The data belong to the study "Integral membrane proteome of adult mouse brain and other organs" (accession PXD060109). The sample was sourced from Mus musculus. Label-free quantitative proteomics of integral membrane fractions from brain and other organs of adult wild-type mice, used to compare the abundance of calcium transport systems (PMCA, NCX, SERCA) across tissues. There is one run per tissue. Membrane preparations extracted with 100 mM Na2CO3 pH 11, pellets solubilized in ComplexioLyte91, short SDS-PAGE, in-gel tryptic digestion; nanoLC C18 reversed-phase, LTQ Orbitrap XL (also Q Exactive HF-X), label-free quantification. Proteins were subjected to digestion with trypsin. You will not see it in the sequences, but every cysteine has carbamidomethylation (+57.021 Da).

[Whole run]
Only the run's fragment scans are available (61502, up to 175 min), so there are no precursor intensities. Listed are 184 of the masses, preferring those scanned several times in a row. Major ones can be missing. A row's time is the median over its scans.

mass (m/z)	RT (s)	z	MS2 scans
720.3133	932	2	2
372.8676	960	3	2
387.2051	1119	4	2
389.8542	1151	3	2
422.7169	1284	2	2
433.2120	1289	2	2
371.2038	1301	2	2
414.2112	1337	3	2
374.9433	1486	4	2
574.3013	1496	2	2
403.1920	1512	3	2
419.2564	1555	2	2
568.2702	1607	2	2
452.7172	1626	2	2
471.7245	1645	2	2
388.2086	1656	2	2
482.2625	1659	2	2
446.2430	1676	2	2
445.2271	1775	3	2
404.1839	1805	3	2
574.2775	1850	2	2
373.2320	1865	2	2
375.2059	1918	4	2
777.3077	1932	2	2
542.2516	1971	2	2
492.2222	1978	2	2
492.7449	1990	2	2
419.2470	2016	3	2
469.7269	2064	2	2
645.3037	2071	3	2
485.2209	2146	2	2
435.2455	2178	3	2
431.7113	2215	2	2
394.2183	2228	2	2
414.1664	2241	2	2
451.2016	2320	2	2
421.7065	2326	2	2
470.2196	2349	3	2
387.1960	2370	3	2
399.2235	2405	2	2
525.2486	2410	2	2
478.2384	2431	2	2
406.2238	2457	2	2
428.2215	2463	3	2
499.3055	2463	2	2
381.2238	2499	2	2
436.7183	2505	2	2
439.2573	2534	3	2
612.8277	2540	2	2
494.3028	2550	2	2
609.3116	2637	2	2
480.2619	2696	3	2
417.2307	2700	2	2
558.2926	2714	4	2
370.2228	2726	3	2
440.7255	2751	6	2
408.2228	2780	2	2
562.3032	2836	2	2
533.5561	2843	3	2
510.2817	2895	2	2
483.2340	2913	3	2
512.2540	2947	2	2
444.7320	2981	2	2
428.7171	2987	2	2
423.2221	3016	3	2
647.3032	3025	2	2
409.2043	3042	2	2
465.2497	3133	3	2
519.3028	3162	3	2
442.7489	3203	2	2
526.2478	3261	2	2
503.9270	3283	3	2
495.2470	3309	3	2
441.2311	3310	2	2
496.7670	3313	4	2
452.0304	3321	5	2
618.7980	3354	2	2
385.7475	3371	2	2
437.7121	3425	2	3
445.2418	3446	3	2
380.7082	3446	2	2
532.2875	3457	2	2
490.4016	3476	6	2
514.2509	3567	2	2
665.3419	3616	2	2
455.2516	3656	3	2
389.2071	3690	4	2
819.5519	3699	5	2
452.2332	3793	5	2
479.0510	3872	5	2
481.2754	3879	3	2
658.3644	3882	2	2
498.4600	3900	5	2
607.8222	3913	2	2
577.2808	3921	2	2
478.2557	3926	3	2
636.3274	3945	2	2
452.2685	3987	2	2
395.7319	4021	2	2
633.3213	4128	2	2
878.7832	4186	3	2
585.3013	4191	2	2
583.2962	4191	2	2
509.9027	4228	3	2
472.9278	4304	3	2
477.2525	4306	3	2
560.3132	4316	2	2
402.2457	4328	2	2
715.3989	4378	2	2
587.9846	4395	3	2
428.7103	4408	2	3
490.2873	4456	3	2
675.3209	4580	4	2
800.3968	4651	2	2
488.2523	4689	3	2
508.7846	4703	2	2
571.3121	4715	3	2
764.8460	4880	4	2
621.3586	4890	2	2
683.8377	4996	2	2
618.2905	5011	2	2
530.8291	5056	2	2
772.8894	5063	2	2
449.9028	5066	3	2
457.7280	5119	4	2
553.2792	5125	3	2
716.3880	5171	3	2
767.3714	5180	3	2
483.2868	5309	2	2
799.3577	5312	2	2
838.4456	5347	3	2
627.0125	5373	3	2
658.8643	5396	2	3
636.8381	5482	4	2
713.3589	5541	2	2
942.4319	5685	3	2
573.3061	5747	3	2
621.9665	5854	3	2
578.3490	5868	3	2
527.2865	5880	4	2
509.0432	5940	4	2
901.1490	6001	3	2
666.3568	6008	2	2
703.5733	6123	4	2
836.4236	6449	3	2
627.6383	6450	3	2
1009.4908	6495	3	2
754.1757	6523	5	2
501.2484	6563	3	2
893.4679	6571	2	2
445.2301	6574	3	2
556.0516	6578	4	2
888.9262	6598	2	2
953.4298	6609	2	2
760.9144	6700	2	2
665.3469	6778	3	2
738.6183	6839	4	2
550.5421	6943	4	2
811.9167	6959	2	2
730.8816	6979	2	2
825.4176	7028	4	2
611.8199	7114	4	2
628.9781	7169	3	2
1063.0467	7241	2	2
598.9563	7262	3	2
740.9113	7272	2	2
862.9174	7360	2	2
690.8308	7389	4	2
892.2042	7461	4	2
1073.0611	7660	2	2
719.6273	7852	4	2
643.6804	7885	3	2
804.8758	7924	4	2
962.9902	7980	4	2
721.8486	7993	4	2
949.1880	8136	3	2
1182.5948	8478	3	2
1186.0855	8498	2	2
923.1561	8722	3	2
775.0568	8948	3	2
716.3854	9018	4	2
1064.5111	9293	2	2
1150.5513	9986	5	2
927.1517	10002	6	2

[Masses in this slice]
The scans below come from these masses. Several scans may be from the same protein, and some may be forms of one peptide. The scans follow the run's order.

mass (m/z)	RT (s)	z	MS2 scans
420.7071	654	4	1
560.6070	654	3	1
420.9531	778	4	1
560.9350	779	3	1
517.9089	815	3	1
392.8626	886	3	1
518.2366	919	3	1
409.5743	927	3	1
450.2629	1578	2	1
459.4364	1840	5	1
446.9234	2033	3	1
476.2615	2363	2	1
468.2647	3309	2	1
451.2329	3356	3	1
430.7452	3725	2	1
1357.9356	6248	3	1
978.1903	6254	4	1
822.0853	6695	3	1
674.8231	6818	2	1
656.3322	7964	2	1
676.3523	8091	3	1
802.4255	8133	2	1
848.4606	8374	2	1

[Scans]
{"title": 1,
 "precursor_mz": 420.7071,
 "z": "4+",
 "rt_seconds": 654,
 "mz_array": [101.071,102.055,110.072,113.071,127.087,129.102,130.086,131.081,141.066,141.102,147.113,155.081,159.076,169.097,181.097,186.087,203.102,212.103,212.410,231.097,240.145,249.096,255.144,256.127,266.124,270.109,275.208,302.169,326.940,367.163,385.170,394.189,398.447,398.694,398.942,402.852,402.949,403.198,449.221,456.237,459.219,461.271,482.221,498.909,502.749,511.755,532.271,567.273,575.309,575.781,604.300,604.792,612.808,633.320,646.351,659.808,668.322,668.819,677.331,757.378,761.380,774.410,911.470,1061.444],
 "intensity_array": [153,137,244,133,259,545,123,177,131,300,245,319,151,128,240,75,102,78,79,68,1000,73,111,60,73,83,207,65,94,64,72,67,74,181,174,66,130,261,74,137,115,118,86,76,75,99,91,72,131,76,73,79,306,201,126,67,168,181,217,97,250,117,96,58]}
Matched peaks: 101.071 = imm Q, 102.055 = imm E, 110.072 = imm H, 129.102 = y1-H2O, 130.086 = y1-NH3, 141.102 = a2, 147.113 = y1, 169.097 = b2, 256.127 = internal PGT, 275.208 = y2, 385.170 = internal PGTE, 402.949 = y15++++, 456.237 = y8++, 461.271 = y4, 511.755 = y9-NH3++, 575.309 = y5, 575.781 = y10-NH3++, 604.300 = y11-NH3++, 612.808 = y11++, 646.351 = y6, 668.322 = y12-H2O++, 668.819 = y12-NH3++, 677.331 = y12++, 757.378 = y7-NH3, 774.410 = y7, 911.470 = y8
Likeliest peptide: APGTEGQQHQANGEKK (confident, 99%)

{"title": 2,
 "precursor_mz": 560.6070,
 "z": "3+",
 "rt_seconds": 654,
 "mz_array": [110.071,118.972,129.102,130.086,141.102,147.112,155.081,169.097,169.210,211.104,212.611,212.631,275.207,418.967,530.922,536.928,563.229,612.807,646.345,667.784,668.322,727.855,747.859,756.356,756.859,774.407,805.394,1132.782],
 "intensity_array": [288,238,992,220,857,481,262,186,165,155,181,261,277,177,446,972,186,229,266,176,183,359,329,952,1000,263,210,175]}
Same neutral mass as scan 1, in a different charge state and at about the same time. Shared peaks include scan 1's b2, y1, y2, y6, y7 and y11++.
Matched peaks: 110.071 = imm H, 129.102 = y1-H2O, 130.086 = y1-NH3, 141.102 = a2, 147.112 = y1, 155.081 = internal PG, 169.097 = b2, 275.207 = y2, 536.928 = y15+++, 612.807 = y11++, 646.345 = y6, 668.322 = y12-H2O++, 727.855 = y13++, 747.859 = y14-NH3++, 756.356 = y14++, 756.859 = y14++ M+1, 774.407 = y7
Likeliest peptide: APGTEGQQHQANGEKK (probable, 90%)

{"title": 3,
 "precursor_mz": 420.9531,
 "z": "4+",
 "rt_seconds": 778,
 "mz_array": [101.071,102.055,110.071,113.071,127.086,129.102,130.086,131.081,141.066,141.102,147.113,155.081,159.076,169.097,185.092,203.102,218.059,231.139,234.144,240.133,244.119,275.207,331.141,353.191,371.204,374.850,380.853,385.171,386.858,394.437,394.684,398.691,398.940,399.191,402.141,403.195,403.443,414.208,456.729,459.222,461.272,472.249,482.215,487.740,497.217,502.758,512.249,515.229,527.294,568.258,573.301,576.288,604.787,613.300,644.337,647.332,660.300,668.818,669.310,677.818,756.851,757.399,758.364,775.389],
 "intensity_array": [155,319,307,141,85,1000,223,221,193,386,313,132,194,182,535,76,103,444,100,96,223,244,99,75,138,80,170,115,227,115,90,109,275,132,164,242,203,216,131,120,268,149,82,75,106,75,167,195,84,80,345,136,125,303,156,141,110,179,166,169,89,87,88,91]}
Relative to scan 1, the neutral mass is about 0.98 Da heavier. Recurring here: that scan's b2, y1, y2 and y4. Shifted by that mass, divided by the ion's charge: that scan's y6 to 647.332, y7 to 775.389, y8++ to 456.729, y11++ to 613.300, y12++ to 677.818.
Matched peaks: 101.071 = imm Q, 102.055 = imm E, 110.071 = imm H, 129.102 = y1-H2O, 130.086 = y1-NH3, 141.102 = a2, 147.113 = y1, 169.097 = b2, 231.139 = y4++, 275.207 = y2, 385.171 = internal PGTE, 403.195 = y15++++, 403.443 = y15++++ M+1, 456.729 = y8++, 461.272 = y4, 512.249 = y9-NH3++, 604.787 = y11-NH3++, 613.300 = y11++, 647.332 = y6, 668.818 = y12-H2O++, 669.310 = y12-NH3++, 677.818 = y12++, 756.851 = y14++, 758.364 = y7-NH3, 775.389 = y7
Likeliest peptide: APGTEGQQHQAN[+0.9840]GEKK (confident, 99%)

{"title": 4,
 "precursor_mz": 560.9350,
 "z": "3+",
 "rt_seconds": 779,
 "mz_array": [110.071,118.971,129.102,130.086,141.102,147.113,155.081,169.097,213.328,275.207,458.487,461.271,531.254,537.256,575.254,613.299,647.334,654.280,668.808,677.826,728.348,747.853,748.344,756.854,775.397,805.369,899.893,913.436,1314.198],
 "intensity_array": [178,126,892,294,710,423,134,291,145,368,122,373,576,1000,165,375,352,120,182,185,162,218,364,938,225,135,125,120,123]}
The same neutral mass as scan 3, in a different charge state and at about the same time. Recurring here: that scan's y1, y2, y4, y6, y7, y11++, y12++ and y14++.
Matched peaks: 110.071 = imm H, 129.102 = y1-H2O, 130.086 = y1-NH3, 141.102 = a2, 147.113 = y1, 155.081 = internal PG, 169.097 = b2, 275.207 = y2, 461.271 = y4, 537.256 = y15+++, 613.299 = y11++, 647.334 = y6, 677.826 = y12++, 728.348 = y13++, 747.853 = y14-H2O++, 748.344 = y14-NH3++, 756.854 = y14++, 775.397 = y7
Likeliest peptide: APGTEGQQHQAN[+0.9840]GEKK (confident, 98%)

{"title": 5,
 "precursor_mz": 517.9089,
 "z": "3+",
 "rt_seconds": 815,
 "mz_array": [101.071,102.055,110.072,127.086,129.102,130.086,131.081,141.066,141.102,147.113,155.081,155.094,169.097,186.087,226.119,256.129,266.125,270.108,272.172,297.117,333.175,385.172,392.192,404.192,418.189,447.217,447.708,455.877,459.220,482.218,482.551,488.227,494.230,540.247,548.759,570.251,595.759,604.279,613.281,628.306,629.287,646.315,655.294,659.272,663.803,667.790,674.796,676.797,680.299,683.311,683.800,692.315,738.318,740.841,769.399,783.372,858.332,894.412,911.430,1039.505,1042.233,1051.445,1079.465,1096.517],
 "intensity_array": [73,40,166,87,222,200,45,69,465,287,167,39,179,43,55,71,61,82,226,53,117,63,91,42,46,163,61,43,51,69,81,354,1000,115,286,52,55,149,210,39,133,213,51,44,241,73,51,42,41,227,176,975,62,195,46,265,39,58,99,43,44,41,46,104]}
Relative to scan 2, the neutral mass is about 128.09 Da lighter. Shared peaks include that scan's b2 and y1. Shifted by that mass, divided by the ion's charge: that scan's y7 to 646.315 (y6 here), y11++ to 548.759 (y10++ here), y13++ to 663.803 (y12++ here), y14++ to 692.315 (y13++ here), y15+++ to 494.230 (y14+++ here).
Matched peaks: 101.071 = imm Q, 102.055 = imm E, 110.072 = imm H, 127.086 = internal PG-CO, 129.102 = y1-H2O, 130.086 = y1-NH3, 141.102 = a2, 147.113 = y1, 155.081 = internal PG, 169.097 = b2, 186.087 = internal GQ, 226.119 = b3, 256.129 = internal PGT, 266.125 = internal QH, 333.175 = y3, 385.172 = internal PGTE, 392.192 = y7++, 447.217 = y4, 447.708 = y8-NH3++, 494.230 = y14+++, 540.247 = y10-NH3++, 548.759 = y10++, 570.251 = internal PGTEGQ, 604.279 = y11-H2O++, 613.281 = y11++, 628.306 = y6-H2O, 629.287 = y6-NH3, 646.315 = y6, 655.294 = y12-NH3++, 663.803 = y12++, 683.311 = y13-H2O++, 683.800 = y13-NH3++, 692.315 = y13++, 740.841 = y14++, 783.372 = y7, 894.412 = y8-NH3, 911.430 = y8, 1096.517 = y10
Likeliest peptide: APGTEGQQHQANGEK (confident, 99%)

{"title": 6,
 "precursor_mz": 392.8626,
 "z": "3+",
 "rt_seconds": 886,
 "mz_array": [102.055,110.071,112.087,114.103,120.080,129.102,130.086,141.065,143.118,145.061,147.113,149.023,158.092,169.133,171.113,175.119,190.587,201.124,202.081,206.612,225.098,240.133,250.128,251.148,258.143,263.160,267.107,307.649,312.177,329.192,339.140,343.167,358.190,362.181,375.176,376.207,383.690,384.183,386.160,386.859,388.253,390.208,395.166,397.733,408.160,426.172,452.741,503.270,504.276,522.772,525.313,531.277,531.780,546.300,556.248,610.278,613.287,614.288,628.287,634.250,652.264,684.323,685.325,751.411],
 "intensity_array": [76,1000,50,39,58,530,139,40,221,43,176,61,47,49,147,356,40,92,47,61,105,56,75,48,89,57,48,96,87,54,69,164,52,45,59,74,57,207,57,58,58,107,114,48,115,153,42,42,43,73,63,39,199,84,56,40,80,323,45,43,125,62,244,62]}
Matched peaks: 102.055 = imm E, 110.071 = imm H, 129.102 = y1-H2O, 130.086 = y1-NH3, 147.113 = y1, 202.081 = internal SGG, 225.098 = b2, 258.143 = y2-NH3, 263.160 = y4++, 339.140 = b4, 376.207 = y6++, 386.160 = b8-H2O++, 386.859 = prec-H2O+++, 388.253 = y3, 395.166 = b8++, 408.160 = b5-H2O, 426.172 = b5, 525.313 = y4, 634.250 = b7-H2O, 652.264 = b7, 751.411 = y6
Likeliest peptide: HSGGSPEHLQK (confident, 99%)

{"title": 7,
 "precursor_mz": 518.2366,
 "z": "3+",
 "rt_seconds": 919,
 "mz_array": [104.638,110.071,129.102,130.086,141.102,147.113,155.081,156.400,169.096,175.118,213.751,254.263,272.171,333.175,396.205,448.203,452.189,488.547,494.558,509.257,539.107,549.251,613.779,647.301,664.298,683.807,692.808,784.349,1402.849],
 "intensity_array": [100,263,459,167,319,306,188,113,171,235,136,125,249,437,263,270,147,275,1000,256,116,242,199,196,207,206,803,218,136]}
Against scan 5, the neutral mass is about 0.98 Da heavier. Shared peaks include that scan's b2, y1 and y3. Shifted by that mass, divided by the ion's charge: that scan's y4 to 448.203, y6 to 647.301, y7 to 784.349, y10++ to 549.251, y11++ to 613.779.
Matched peaks: 110.071 = imm H, 129.102 = y1-H2O, 130.086 = y1-NH3, 141.102 = a2, 147.113 = y1, 155.081 = internal PG, 169.096 = b2, 333.175 = y3, 448.203 = y4, 452.189 = internal HQAN[+0.9840], 494.558 = y14+++, 549.251 = y10++, 613.779 = y11++, 647.301 = y6, 664.298 = y12++, 683.807 = y13-H2O++, 692.808 = y13++, 784.349 = y7
Likeliest peptide: APGTEGQQHQAN[+0.9840]GEK (confident, 99%)

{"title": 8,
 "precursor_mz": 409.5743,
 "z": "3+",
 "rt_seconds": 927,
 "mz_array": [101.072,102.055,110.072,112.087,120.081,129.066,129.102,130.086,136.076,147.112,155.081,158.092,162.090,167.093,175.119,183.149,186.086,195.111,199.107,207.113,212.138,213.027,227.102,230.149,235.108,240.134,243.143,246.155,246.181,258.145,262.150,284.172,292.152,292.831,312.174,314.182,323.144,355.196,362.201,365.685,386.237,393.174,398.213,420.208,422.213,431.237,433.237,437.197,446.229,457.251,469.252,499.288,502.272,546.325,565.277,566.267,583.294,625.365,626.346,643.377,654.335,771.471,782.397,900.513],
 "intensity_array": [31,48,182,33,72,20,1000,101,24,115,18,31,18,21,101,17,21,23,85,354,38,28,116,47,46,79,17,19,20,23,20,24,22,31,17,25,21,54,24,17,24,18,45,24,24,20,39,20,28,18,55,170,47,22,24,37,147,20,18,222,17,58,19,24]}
Matched peaks: 101.072 = imm Q, 102.055 = imm E, 129.102 = y1-H2O, 130.086 = y1-NH3, 147.112 = y1, 212.138 = b2-H2O, 230.149 = b2, 258.145 = y2-NH3, 355.196 = internal KPE, 362.201 = y3, 386.237 = y7++, 433.237 = y4, 499.288 = y9++, 546.325 = y5, 625.365 = y6-H2O, 626.346 = y6-NH3, 643.377 = y6, 771.471 = y7, 900.513 = y8
Likeliest peptide: TKPEKPLASQK (confident, 99%)

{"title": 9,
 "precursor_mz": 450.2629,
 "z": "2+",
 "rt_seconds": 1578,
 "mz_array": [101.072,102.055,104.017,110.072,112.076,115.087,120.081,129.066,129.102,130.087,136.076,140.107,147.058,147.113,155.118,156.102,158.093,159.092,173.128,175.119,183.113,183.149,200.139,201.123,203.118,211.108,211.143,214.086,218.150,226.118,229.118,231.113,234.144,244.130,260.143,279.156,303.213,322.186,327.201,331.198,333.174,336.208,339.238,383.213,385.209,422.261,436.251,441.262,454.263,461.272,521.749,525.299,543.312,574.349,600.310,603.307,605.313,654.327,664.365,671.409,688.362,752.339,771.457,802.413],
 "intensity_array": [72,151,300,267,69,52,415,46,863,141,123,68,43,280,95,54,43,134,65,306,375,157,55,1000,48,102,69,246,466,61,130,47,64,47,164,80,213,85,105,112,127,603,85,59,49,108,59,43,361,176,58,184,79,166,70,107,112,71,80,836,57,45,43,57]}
Matched peaks: 102.055 = a1, 129.102 = y1-H2O, 130.087 = y1-NH3, 147.113 = y1, 183.149 = internal PL-CO, 200.139 = y2-H2O, 201.123 = a2, 211.108 = b2-H2O, 211.143 = internal PL, 218.150 = y2, 229.118 = b2, 244.130 = internal KD, 327.201 = y6-H2O++, 333.174 = y3, 336.208 = y6++, 339.238 = internal PLK, 441.262 = prec-H2O++, 454.263 = internal PLKD, 461.272 = y4, 525.299 = internal PLKDA, 664.365 = b6-H2O, 671.409 = y6
Likeliest peptide: EVPLKDAK (confident, 99%)

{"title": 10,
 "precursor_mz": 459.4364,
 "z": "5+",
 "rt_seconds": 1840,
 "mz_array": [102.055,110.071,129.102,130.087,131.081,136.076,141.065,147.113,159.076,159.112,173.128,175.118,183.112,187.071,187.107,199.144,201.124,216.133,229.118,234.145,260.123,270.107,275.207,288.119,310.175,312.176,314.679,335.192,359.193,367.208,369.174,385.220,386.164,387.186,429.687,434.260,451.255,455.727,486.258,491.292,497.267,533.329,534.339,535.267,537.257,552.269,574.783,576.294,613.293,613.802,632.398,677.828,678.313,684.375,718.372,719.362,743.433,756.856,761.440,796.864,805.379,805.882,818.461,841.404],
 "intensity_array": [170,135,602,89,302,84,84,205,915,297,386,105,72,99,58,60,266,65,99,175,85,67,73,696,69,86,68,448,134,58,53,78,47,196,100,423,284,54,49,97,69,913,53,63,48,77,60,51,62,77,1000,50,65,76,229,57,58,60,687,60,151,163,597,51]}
Against scan 3, the neutral mass is about 612.36 Da heavier. The peaks in common include scan 3's y1, y2, y11++, y12++ and y14++.
Matched peaks: 102.055 = imm E, 110.071 = imm H, 129.102 = y1-H2O, 130.087 = y1-NH3, 147.113 = y1, 173.128 = a2, 183.112 = b2-H2O, 201.124 = b2, 275.207 = y2, 537.257 = y15+++, 576.294 = y5, 613.293 = y11++, 677.828 = y12++, 756.856 = y14++, 796.864 = y15-NH3++, 805.379 = y15++, 805.882 = y15++ M+1
Likeliest peptide: LSVANKAPGTEGQQHQAN[+0.9840]GEKK (likely, 70%)

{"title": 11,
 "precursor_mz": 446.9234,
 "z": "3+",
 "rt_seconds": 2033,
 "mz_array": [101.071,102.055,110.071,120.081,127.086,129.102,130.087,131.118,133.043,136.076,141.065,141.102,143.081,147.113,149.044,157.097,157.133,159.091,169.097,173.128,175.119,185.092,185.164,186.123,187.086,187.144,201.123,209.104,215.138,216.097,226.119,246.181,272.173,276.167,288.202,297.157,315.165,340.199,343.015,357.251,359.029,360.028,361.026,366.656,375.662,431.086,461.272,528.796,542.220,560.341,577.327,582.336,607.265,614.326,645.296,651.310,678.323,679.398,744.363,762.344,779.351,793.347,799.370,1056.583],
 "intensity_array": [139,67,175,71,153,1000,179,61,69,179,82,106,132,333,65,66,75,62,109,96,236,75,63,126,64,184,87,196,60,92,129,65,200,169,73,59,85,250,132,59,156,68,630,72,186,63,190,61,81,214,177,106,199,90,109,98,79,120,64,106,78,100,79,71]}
Matched peaks: 129.102 = y1-H2O, 130.087 = y1-NH3, 133.043 = imm C(cam), 147.113 = y1, 169.097 = b2-NH3, 186.123 = b2, 357.251 = y3, 528.796 = y10++, 577.327 = y11++, 1056.583 = y10
Likeliest peptide: GKPSCGLGPKPLK (probable, 90%)

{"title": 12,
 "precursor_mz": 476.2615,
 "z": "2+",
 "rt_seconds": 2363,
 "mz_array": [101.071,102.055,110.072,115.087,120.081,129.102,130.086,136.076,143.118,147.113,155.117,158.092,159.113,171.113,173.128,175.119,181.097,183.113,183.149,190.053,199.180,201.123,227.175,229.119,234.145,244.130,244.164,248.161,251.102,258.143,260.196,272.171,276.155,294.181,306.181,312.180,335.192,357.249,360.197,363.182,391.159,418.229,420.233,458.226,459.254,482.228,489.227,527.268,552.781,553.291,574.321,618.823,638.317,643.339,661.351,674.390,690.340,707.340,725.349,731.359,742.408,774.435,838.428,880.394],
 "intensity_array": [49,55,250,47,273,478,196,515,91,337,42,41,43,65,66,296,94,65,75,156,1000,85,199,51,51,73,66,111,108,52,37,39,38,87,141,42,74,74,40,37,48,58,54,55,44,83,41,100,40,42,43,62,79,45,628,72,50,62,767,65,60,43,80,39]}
Matched peaks: 129.102 = y1-H2O, 130.086 = y1-NH3, 147.113 = y1, 199.180 = a2, 227.175 = b2, 234.145 = y2, 244.130 = internal SGV, 258.143 = internal ISG, 335.192 = y3, 363.182 = y7++, 418.229 = y4-CH4SO, 482.228 = y4, 574.321 = y6-CH4SO, 638.317 = y6, 661.351 = y7-CH4SO, 707.340 = y7-H2O, 725.349 = y7, 774.435 = y8-CH4SO, 838.428 = y8
Likeliest peptide: LISGVM[+15.9949]TSK (confident, 99%)

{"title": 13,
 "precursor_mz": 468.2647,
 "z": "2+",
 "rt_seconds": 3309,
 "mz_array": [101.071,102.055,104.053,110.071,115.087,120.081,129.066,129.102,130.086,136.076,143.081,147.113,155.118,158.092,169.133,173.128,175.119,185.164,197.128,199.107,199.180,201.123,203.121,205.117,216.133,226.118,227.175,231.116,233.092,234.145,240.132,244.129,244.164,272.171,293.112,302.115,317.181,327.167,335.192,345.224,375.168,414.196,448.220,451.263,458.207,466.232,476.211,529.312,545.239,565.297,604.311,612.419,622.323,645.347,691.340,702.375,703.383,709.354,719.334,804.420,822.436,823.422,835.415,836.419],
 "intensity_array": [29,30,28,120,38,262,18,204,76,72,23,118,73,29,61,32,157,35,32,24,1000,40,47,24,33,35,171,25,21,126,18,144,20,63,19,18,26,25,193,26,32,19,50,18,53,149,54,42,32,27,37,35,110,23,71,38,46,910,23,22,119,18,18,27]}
Against scan 12, this peptide measures about 15.99 Da lighter. Shared peaks include scan 12's b2, y1, y2 and y3. Shifted by that mass: that scan's y4 to 466.232, y6 to 622.323, y7 to 709.354, y8 to 822.436.
Matched peaks: 104.053 = imm M, 129.102 = y1-H2O, 130.086 = y1-NH3, 147.113 = y1, 173.128 = internal IS-CO, 199.180 = a2, 201.123 = internal IS, 203.121 = internal VM-CO, 216.133 = y2-H2O, 226.118 = internal SGV-H2O, 227.175 = b2, 231.116 = internal VM, 234.145 = y2, 244.129 = internal SGV, 317.181 = y3-H2O, 335.192 = y3, 375.168 = internal SGVM, 448.220 = y4-H2O, 466.232 = y4, 565.297 = y5, 604.311 = y6-H2O, 622.323 = y6, 691.340 = y7-H2O, 709.354 = y7, 804.420 = y8-H2O, 822.436 = y8
Likeliest peptide: LISGVMTSK (confident, 99%)

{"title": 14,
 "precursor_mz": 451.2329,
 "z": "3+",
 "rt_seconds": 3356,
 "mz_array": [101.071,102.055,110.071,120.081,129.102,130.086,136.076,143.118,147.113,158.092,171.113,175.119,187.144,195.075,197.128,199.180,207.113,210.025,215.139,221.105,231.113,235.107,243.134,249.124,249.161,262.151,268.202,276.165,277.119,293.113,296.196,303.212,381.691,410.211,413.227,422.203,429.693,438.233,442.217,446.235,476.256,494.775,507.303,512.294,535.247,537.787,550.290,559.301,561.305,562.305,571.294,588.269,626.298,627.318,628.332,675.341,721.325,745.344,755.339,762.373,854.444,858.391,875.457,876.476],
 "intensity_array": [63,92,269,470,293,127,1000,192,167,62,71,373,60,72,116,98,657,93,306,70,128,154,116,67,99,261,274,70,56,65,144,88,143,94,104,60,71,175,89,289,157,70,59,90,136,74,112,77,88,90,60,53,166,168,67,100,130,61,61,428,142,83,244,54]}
Matched peaks: 102.055 = imm E, 136.076 = imm Y, 158.092 = y1-NH3, 175.119 = y1, 207.113 = a2, 235.107 = b2, 303.212 = y2, 381.691 = y6++, 438.233 = y7++, 494.775 = y8++, 550.290 = y9-H2O++, 559.301 = y9++, 561.305 = y4, 675.341 = y5, 745.344 = y6-NH3, 762.373 = y6, 875.457 = y7
Likeliest peptide: AYEILSNEEKR (confident, 99%)

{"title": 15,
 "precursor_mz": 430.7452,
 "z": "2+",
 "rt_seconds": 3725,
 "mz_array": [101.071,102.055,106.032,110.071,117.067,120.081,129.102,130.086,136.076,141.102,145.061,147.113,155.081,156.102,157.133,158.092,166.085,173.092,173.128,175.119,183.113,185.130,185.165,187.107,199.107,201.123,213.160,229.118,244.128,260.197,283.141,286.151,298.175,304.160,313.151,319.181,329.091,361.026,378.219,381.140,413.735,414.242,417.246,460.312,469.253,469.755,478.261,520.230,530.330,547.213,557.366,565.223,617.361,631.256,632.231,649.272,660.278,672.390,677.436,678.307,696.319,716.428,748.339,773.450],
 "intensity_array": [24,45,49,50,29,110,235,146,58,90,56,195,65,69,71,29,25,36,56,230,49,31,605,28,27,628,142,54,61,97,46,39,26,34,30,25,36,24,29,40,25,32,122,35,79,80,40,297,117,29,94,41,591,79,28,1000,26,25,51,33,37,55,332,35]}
Matched peaks: 102.055 = imm E, 117.067 = a2, 145.061 = b2, 158.092 = y1-NH3, 175.119 = y1, 244.128 = b3, 286.151 = y2-H2O, 304.160 = y2, 313.151 = b4-H2O, 378.219 = y7-H2O++, 417.246 = y3, 530.330 = y4, 617.361 = y5, 716.428 = y6, 773.450 = y7
Likeliest peptide: SGVSILER (confident, 99%)

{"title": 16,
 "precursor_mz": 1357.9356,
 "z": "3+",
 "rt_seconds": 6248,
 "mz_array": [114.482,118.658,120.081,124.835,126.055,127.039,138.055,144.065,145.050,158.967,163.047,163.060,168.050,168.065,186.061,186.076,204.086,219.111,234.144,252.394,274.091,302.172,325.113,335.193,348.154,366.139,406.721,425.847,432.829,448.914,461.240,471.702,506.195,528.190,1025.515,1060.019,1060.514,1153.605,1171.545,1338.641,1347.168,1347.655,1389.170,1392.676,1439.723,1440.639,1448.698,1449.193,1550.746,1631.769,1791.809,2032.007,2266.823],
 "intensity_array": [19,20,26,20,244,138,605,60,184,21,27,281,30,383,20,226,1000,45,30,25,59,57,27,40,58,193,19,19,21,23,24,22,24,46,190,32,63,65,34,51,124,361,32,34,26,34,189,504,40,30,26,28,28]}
Matched peaks: 120.081 = imm F, 138.055 = HexNAc fragment oxonium, 144.065 = HexNAc fragment oxonium, 168.065 = HexNAc-2H2O oxonium, 186.076 = HexNAc-H2O oxonium, 204.086 = HexNAc oxonium, 219.111 = b2, 234.144 = y2, 302.172 = internal LTS, 335.193 = y3, 348.154 = b3, 366.139 = HexHexNAc oxonium, 461.240 = b4, 528.190 = Hex2HexNAc oxonium, 1025.515 = y9, 1060.019 = y19++, 1060.514 = y19++ M+1, 1153.605 = y10, 1171.545 = b21-NH3++, 1347.168 = Y0++, 1448.698 = Y1++, 1449.193 = Y1++ M+1
Likeliest peptide: FAEIN[+1378.4757]GSALCSYNIKPSEYTLTSK (probable, 90%)

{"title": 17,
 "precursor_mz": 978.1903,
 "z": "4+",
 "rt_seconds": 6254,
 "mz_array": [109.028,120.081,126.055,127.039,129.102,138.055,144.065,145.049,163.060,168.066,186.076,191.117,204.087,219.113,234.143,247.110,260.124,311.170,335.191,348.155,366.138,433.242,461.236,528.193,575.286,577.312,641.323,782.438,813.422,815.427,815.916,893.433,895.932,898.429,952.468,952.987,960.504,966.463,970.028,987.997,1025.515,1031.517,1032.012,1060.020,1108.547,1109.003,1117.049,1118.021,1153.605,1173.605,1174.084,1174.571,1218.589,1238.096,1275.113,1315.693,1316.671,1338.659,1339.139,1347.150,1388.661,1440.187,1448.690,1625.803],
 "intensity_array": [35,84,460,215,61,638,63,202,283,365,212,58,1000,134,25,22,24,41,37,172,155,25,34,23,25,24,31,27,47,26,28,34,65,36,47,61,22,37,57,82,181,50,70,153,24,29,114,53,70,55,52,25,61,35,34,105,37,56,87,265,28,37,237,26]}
Matched peaks: 120.081 = imm F, 129.102 = y1-H2O, 138.055 = HexNAc fragment oxonium, 144.065 = HexNAc fragment oxonium, 168.066 = HexNAc-2H2O oxonium, 186.076 = HexNAc-H2O oxonium, 191.117 = a2, 204.087 = HexNAc oxonium, 219.113 = b2, 234.143 = y2, 335.191 = y3, 348.155 = b3, 366.138 = HexHexNAc oxonium, 433.242 = a4, 461.236 = b4, 528.193 = Hex2HexNAc oxonium, 575.286 = b5, 577.312 = y10++, 815.916 = y14++, 895.932 = y15++, 898.429 = Y0+++, 952.468 = y16++, 987.997 = y17++, 1025.515 = y9, 1031.517 = y18++, 1032.012 = y18++ M+1, 1060.020 = y19++, 1108.547 = y20-NH3++, 1117.049 = y20++, 1153.605 = y10, 1173.605 = y21++, 1238.096 = y22++, 1347.150 = Y0++, 1448.690 = Y1++
Likeliest peptide: FAEIN[+1216.4229]GSALCSYNIKPSEYTLTSK (probable, 90%)

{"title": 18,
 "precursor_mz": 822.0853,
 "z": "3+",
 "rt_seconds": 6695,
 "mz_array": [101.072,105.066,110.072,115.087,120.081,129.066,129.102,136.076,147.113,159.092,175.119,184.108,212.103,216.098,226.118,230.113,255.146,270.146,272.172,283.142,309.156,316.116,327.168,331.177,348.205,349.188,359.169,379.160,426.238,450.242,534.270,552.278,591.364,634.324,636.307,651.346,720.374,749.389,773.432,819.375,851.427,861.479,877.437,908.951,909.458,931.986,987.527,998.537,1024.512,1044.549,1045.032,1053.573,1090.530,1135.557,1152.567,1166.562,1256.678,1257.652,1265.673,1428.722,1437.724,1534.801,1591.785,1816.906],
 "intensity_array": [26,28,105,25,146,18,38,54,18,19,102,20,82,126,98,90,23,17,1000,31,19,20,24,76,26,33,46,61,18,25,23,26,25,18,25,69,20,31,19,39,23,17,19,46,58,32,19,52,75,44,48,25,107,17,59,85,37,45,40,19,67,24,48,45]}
Matched peaks: 101.072 = a2, 110.072 = imm H, 120.081 = imm F, 129.066 = b2, 136.076 = imm Y, 159.092 = imm W, 175.119 = y1, 212.103 = b3-H2O, 226.118 = internal PQ, 230.113 = b3, 255.146 = y2-NH3, 270.146 = internal PTA, 272.172 = y2, 283.142 = internal PQG, 327.168 = internal GPTA, 348.205 = internal PLH, 359.169 = b4-H2O, 552.278 = internal PQGPTA, 720.374 = y6, 931.986 = y17++, 1044.549 = y19++, 1090.530 = y9, 1437.724 = y12
Likeliest peptide: AGTFPQGPTAVPLHPSWAYVDPR (probable, 90%)

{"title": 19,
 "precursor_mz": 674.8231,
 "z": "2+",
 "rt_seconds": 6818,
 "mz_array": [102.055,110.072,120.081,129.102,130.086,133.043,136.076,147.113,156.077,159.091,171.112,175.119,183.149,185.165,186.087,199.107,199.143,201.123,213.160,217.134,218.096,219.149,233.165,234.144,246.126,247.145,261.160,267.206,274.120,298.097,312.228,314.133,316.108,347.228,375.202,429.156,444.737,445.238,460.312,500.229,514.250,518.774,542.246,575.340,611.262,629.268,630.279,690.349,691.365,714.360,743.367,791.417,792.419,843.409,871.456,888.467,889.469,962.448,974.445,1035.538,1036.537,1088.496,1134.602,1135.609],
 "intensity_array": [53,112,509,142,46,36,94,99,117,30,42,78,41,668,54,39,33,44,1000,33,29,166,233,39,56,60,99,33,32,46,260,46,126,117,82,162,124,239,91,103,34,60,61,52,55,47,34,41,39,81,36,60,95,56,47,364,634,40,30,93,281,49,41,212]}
Matched peaks: 102.055 = imm E, 110.072 = imm H, 120.081 = imm F, 133.043 = imm C(cam), 156.077 = y1, 233.165 = a2, 261.160 = b2, 298.097 = y2-H2O, 316.108 = y2, 375.202 = b3, 500.229 = y4, 714.360 = y6, 843.409 = y7, 974.445 = y8, 1088.496 = y9
Likeliest peptide: FLNMETIALCH (confident, 99%)
Probably mixed in: LVVFPTDDISLK [z=2] - 147.113 = y1, 213.160 = b2, 312.228 = b3, 347.228 = y3, 460.312 = y4, 575.340 = y5, 791.417 = y7, 888.467 = y8, 1035.538 = y9, 1134.602 = y10

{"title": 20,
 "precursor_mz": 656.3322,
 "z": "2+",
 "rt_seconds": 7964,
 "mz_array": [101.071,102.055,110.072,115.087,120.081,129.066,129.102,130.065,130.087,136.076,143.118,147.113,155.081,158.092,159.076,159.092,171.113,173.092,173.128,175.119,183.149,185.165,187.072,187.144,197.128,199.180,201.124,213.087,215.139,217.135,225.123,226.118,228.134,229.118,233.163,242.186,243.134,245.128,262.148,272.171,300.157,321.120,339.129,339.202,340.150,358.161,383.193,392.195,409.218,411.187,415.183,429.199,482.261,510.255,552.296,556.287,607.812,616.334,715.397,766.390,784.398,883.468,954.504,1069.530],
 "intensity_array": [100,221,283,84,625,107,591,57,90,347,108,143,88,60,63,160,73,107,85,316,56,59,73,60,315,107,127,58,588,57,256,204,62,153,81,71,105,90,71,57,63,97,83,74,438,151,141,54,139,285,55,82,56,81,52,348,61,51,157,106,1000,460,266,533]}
Matched peaks: 102.055 = a1, 120.081 = imm F, 143.118 = internal AV-CO, 158.092 = y1-NH3, 159.076 = internal DA-CO, 171.113 = internal AV, 175.119 = y1, 187.072 = internal DA, 201.124 = internal LD-CO, 215.139 = a2, 225.123 = b2-H2O, 229.118 = internal LD, 243.134 = b2, 262.148 = y2, 300.157 = internal LDA, 340.150 = b3-H2O, 358.161 = b3, 392.195 = y3-NH3, 409.218 = y3, 411.187 = b4-H2O, 415.183 = internal DAVE, 429.199 = b4, 510.255 = b5-H2O, 556.287 = y4, 766.390 = y6-H2O, 784.398 = y6, 883.468 = y7, 954.504 = y8, 1069.530 = y9
Likeliest peptide: ELDAVEVFFSR (confident, 99%)

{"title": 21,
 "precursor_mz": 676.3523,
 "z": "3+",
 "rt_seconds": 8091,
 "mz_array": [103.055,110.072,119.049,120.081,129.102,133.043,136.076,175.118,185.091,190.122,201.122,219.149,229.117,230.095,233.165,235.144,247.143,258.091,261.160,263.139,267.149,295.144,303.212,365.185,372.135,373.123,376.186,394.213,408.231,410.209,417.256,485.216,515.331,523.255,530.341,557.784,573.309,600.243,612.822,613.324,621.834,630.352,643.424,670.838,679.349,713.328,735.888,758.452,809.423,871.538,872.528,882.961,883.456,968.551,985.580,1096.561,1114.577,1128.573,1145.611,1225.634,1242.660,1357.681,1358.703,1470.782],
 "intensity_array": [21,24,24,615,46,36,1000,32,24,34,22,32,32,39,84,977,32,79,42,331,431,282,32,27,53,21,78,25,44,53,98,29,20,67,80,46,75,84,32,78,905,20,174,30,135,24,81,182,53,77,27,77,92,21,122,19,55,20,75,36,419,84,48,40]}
Matched peaks: 120.081 = imm F, 129.102 = y1-H2O, 133.043 = imm C(cam), 136.076 = imm Y, 201.122 = internal LD-CO, 219.149 = internal VF-CO, 229.117 = internal LD, 230.095 = internal PC-CO, 233.165 = internal FL-CO, 235.144 = a2, 247.143 = internal VF, 258.091 = internal PC, 261.160 = internal FL, 263.139 = b2, 267.149 = internal FF-CO, 295.144 = internal FF, 303.212 = y2, 372.135 = internal PCN, 376.186 = internal FLD, 394.213 = internal VFF, 408.231 = internal FFL, 410.209 = b3, 417.256 = y3, 485.216 = internal PCNL, 523.255 = internal FFLD, 530.341 = y4, 573.309 = y9++, 600.243 = internal PCNLD, 612.822 = y10-H2O++, 613.324 = y10-NH3++, 621.834 = y10++, 643.424 = y5, 670.838 = y11-NH3++, 679.349 = y11++, 713.328 = internal PCNLDL, 735.888 = y12++, 758.452 = y6, 809.423 = y13++, 871.538 = y7, 882.961 = y14++, 883.456 = y14++ M+1, 968.551 = y8-NH3, 985.580 = y8, 1128.573 = y9-NH3, 1145.611 = y9, 1225.634 = y10-NH3, 1242.660 = y10, 1357.681 = y11, 1470.782 = y12
Likeliest peptide: YVFFLDPCNLDLINRK (confident, 99%)

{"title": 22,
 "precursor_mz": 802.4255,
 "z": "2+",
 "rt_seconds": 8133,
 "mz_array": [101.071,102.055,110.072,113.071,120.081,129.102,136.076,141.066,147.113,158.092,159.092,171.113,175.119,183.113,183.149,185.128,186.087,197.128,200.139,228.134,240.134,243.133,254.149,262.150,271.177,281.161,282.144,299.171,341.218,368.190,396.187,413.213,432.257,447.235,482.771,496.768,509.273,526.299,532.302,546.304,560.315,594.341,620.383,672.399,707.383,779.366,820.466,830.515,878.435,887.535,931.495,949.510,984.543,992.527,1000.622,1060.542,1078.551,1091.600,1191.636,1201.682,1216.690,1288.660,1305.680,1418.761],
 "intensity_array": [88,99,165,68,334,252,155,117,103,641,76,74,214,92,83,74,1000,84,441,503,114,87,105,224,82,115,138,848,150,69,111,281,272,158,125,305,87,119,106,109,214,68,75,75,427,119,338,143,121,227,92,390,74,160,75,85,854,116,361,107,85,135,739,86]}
Matched peaks: 101.071 = imm Q, 102.055 = imm E, 120.081 = imm F, 158.092 = a2, 171.113 = internal GI, 175.119 = y1, 185.128 = internal AI, 186.087 = b2, 200.139 = internal IN-CO, 228.134 = internal IN, 243.133 = internal IE, 262.150 = y2, 271.177 = a3, 281.161 = b3-H2O, 282.144 = b3-NH3, 299.171 = b3, 341.218 = internal INI, 396.187 = b4-NH3, 413.213 = b4, 432.257 = y4, 509.273 = b5-NH3, 526.299 = b5, 560.315 = y5, 707.383 = y6, 820.466 = y7, 931.495 = y8-H2O, 949.510 = y8, 1060.542 = y9-H2O, 1078.551 = y9, 1191.636 = y10, 1288.660 = y11-NH3, 1305.680 = y11, 1418.761 = y12
Likeliest peptide: NAINIEELFQGISR (confident, 99%)
Probably mixed in: VPFIHVGNQVVSELGPIVQFVK [z=3] - 147.113 = y1, 197.128 = b2, 594.341 = b5, 830.515 = y7, 887.535 = y8, 992.527 = b9, 1000.622 = y9, 1091.600 = b10, 1216.690 = y11

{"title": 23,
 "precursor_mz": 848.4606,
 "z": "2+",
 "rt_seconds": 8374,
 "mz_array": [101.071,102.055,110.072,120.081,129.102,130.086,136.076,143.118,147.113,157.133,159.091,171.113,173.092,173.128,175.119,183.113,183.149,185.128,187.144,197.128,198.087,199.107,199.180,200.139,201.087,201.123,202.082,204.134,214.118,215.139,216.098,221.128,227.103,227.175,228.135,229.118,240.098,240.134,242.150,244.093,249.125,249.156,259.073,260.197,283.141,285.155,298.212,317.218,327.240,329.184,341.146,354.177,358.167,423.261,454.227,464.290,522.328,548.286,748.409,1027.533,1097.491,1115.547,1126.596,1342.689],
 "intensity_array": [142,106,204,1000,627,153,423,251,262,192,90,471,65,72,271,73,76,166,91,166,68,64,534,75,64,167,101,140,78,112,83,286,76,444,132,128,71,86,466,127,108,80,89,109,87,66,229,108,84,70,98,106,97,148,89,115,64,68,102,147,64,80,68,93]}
Matched peaks: 120.081 = imm F, 129.102 = y1-H2O, 130.086 = y1-NH3, 143.118 = a2, 147.113 = y1, 171.113 = b2, 204.134 = y2, 242.150 = b3, 317.218 = y3, 329.184 = internal INT, 464.290 = y4, 1027.533 = y9, 1126.596 = y10
Likeliest peptide: VAAINTVGDFMLFLGK (confident, 99%)

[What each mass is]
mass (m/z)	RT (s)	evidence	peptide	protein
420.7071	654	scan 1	APGTEGQQHQANGEKK	Faim2
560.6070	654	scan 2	APGTEGQQHQANGEKK	Faim2
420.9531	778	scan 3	APGTEGQQHQAN[+0.9840]GEKK	Faim2
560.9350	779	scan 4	APGTEGQQHQAN[+0.9840]GEKK	Faim2
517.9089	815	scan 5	APGTEGQQHQANGEK	Faim2
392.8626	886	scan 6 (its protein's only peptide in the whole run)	HSGGSPEHLQK	Ccdc85a (rests on one peptide)
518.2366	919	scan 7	APGTEGQQHQAN[+0.9840]GEK	Faim2
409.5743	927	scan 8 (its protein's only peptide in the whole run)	TKPEKPLASQK	Ahi1 (rests on one peptide)
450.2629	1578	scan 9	EVPLKDAK	Rab31
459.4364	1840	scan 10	LSVANKAPGTEGQQHQAN[+0.9840]GEKK (uncertain)	Faim2, if the peptide is right
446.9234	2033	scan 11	GKPSCGLGPKPLK	Dnajc16
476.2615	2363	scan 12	LISGVM[+15.9949]TSK	Slc44a1
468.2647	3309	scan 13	LISGVMTSK	Slc44a1
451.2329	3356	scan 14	AYEILSNEEKR	Dnajc16
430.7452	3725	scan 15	SGVSILER	Dnajc16
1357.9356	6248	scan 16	FAEIN[+1378.4757]GSALCSYNIKPSEYTLTSK	Slc44a1
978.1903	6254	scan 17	FAEIN[+1216.4229]GSALCSYNIKPSEYTLTSK	Slc44a1
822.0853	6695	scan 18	AGTFPQGPTAVPLHPSWAYVDPR	a variant or close relative of Faim2
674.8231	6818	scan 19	FLNMETIALCH	Tesc
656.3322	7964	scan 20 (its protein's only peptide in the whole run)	ELDAVEVFFSR	Abhd17c (rests on one peptide)
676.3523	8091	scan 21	YVFFLDPCNLDLINRK	Slc44a1
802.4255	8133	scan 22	NAINIEELFQGISR	Rab31
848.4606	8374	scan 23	VAAINTVGDFMLFLGK	Slc44a1

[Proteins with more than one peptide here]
- Scans 1, 2, 3, 4, 5, 7 and 18: 3 peptides of Protein lifeguard 2 (Faim2, Q8K097) or of its close relatives. Scan 10 may belong here too.
- Scans 9 and 22: 2 peptides of Ras-related protein Rab-31 (Rab31, Q921E2). These scans cover residues 128-135 and 152-165 of its 195 residues.
- Scans 11, 14 and 15: 3 peptides of DnaJ homolog subfamily C member 16 (Dnajc16, Q80TN4). These scans cover residues 76-86, 443-450 and 730-742 of its 772 residues.
- Scans 12, 13, 16, 17, 21 and 23: 4 peptides of Choline transporter-like protein 1 (Slc44a1, Q6X893). These scans cover residues 90-105, 130-153, 203-211 and 528-543 of its 653 residues.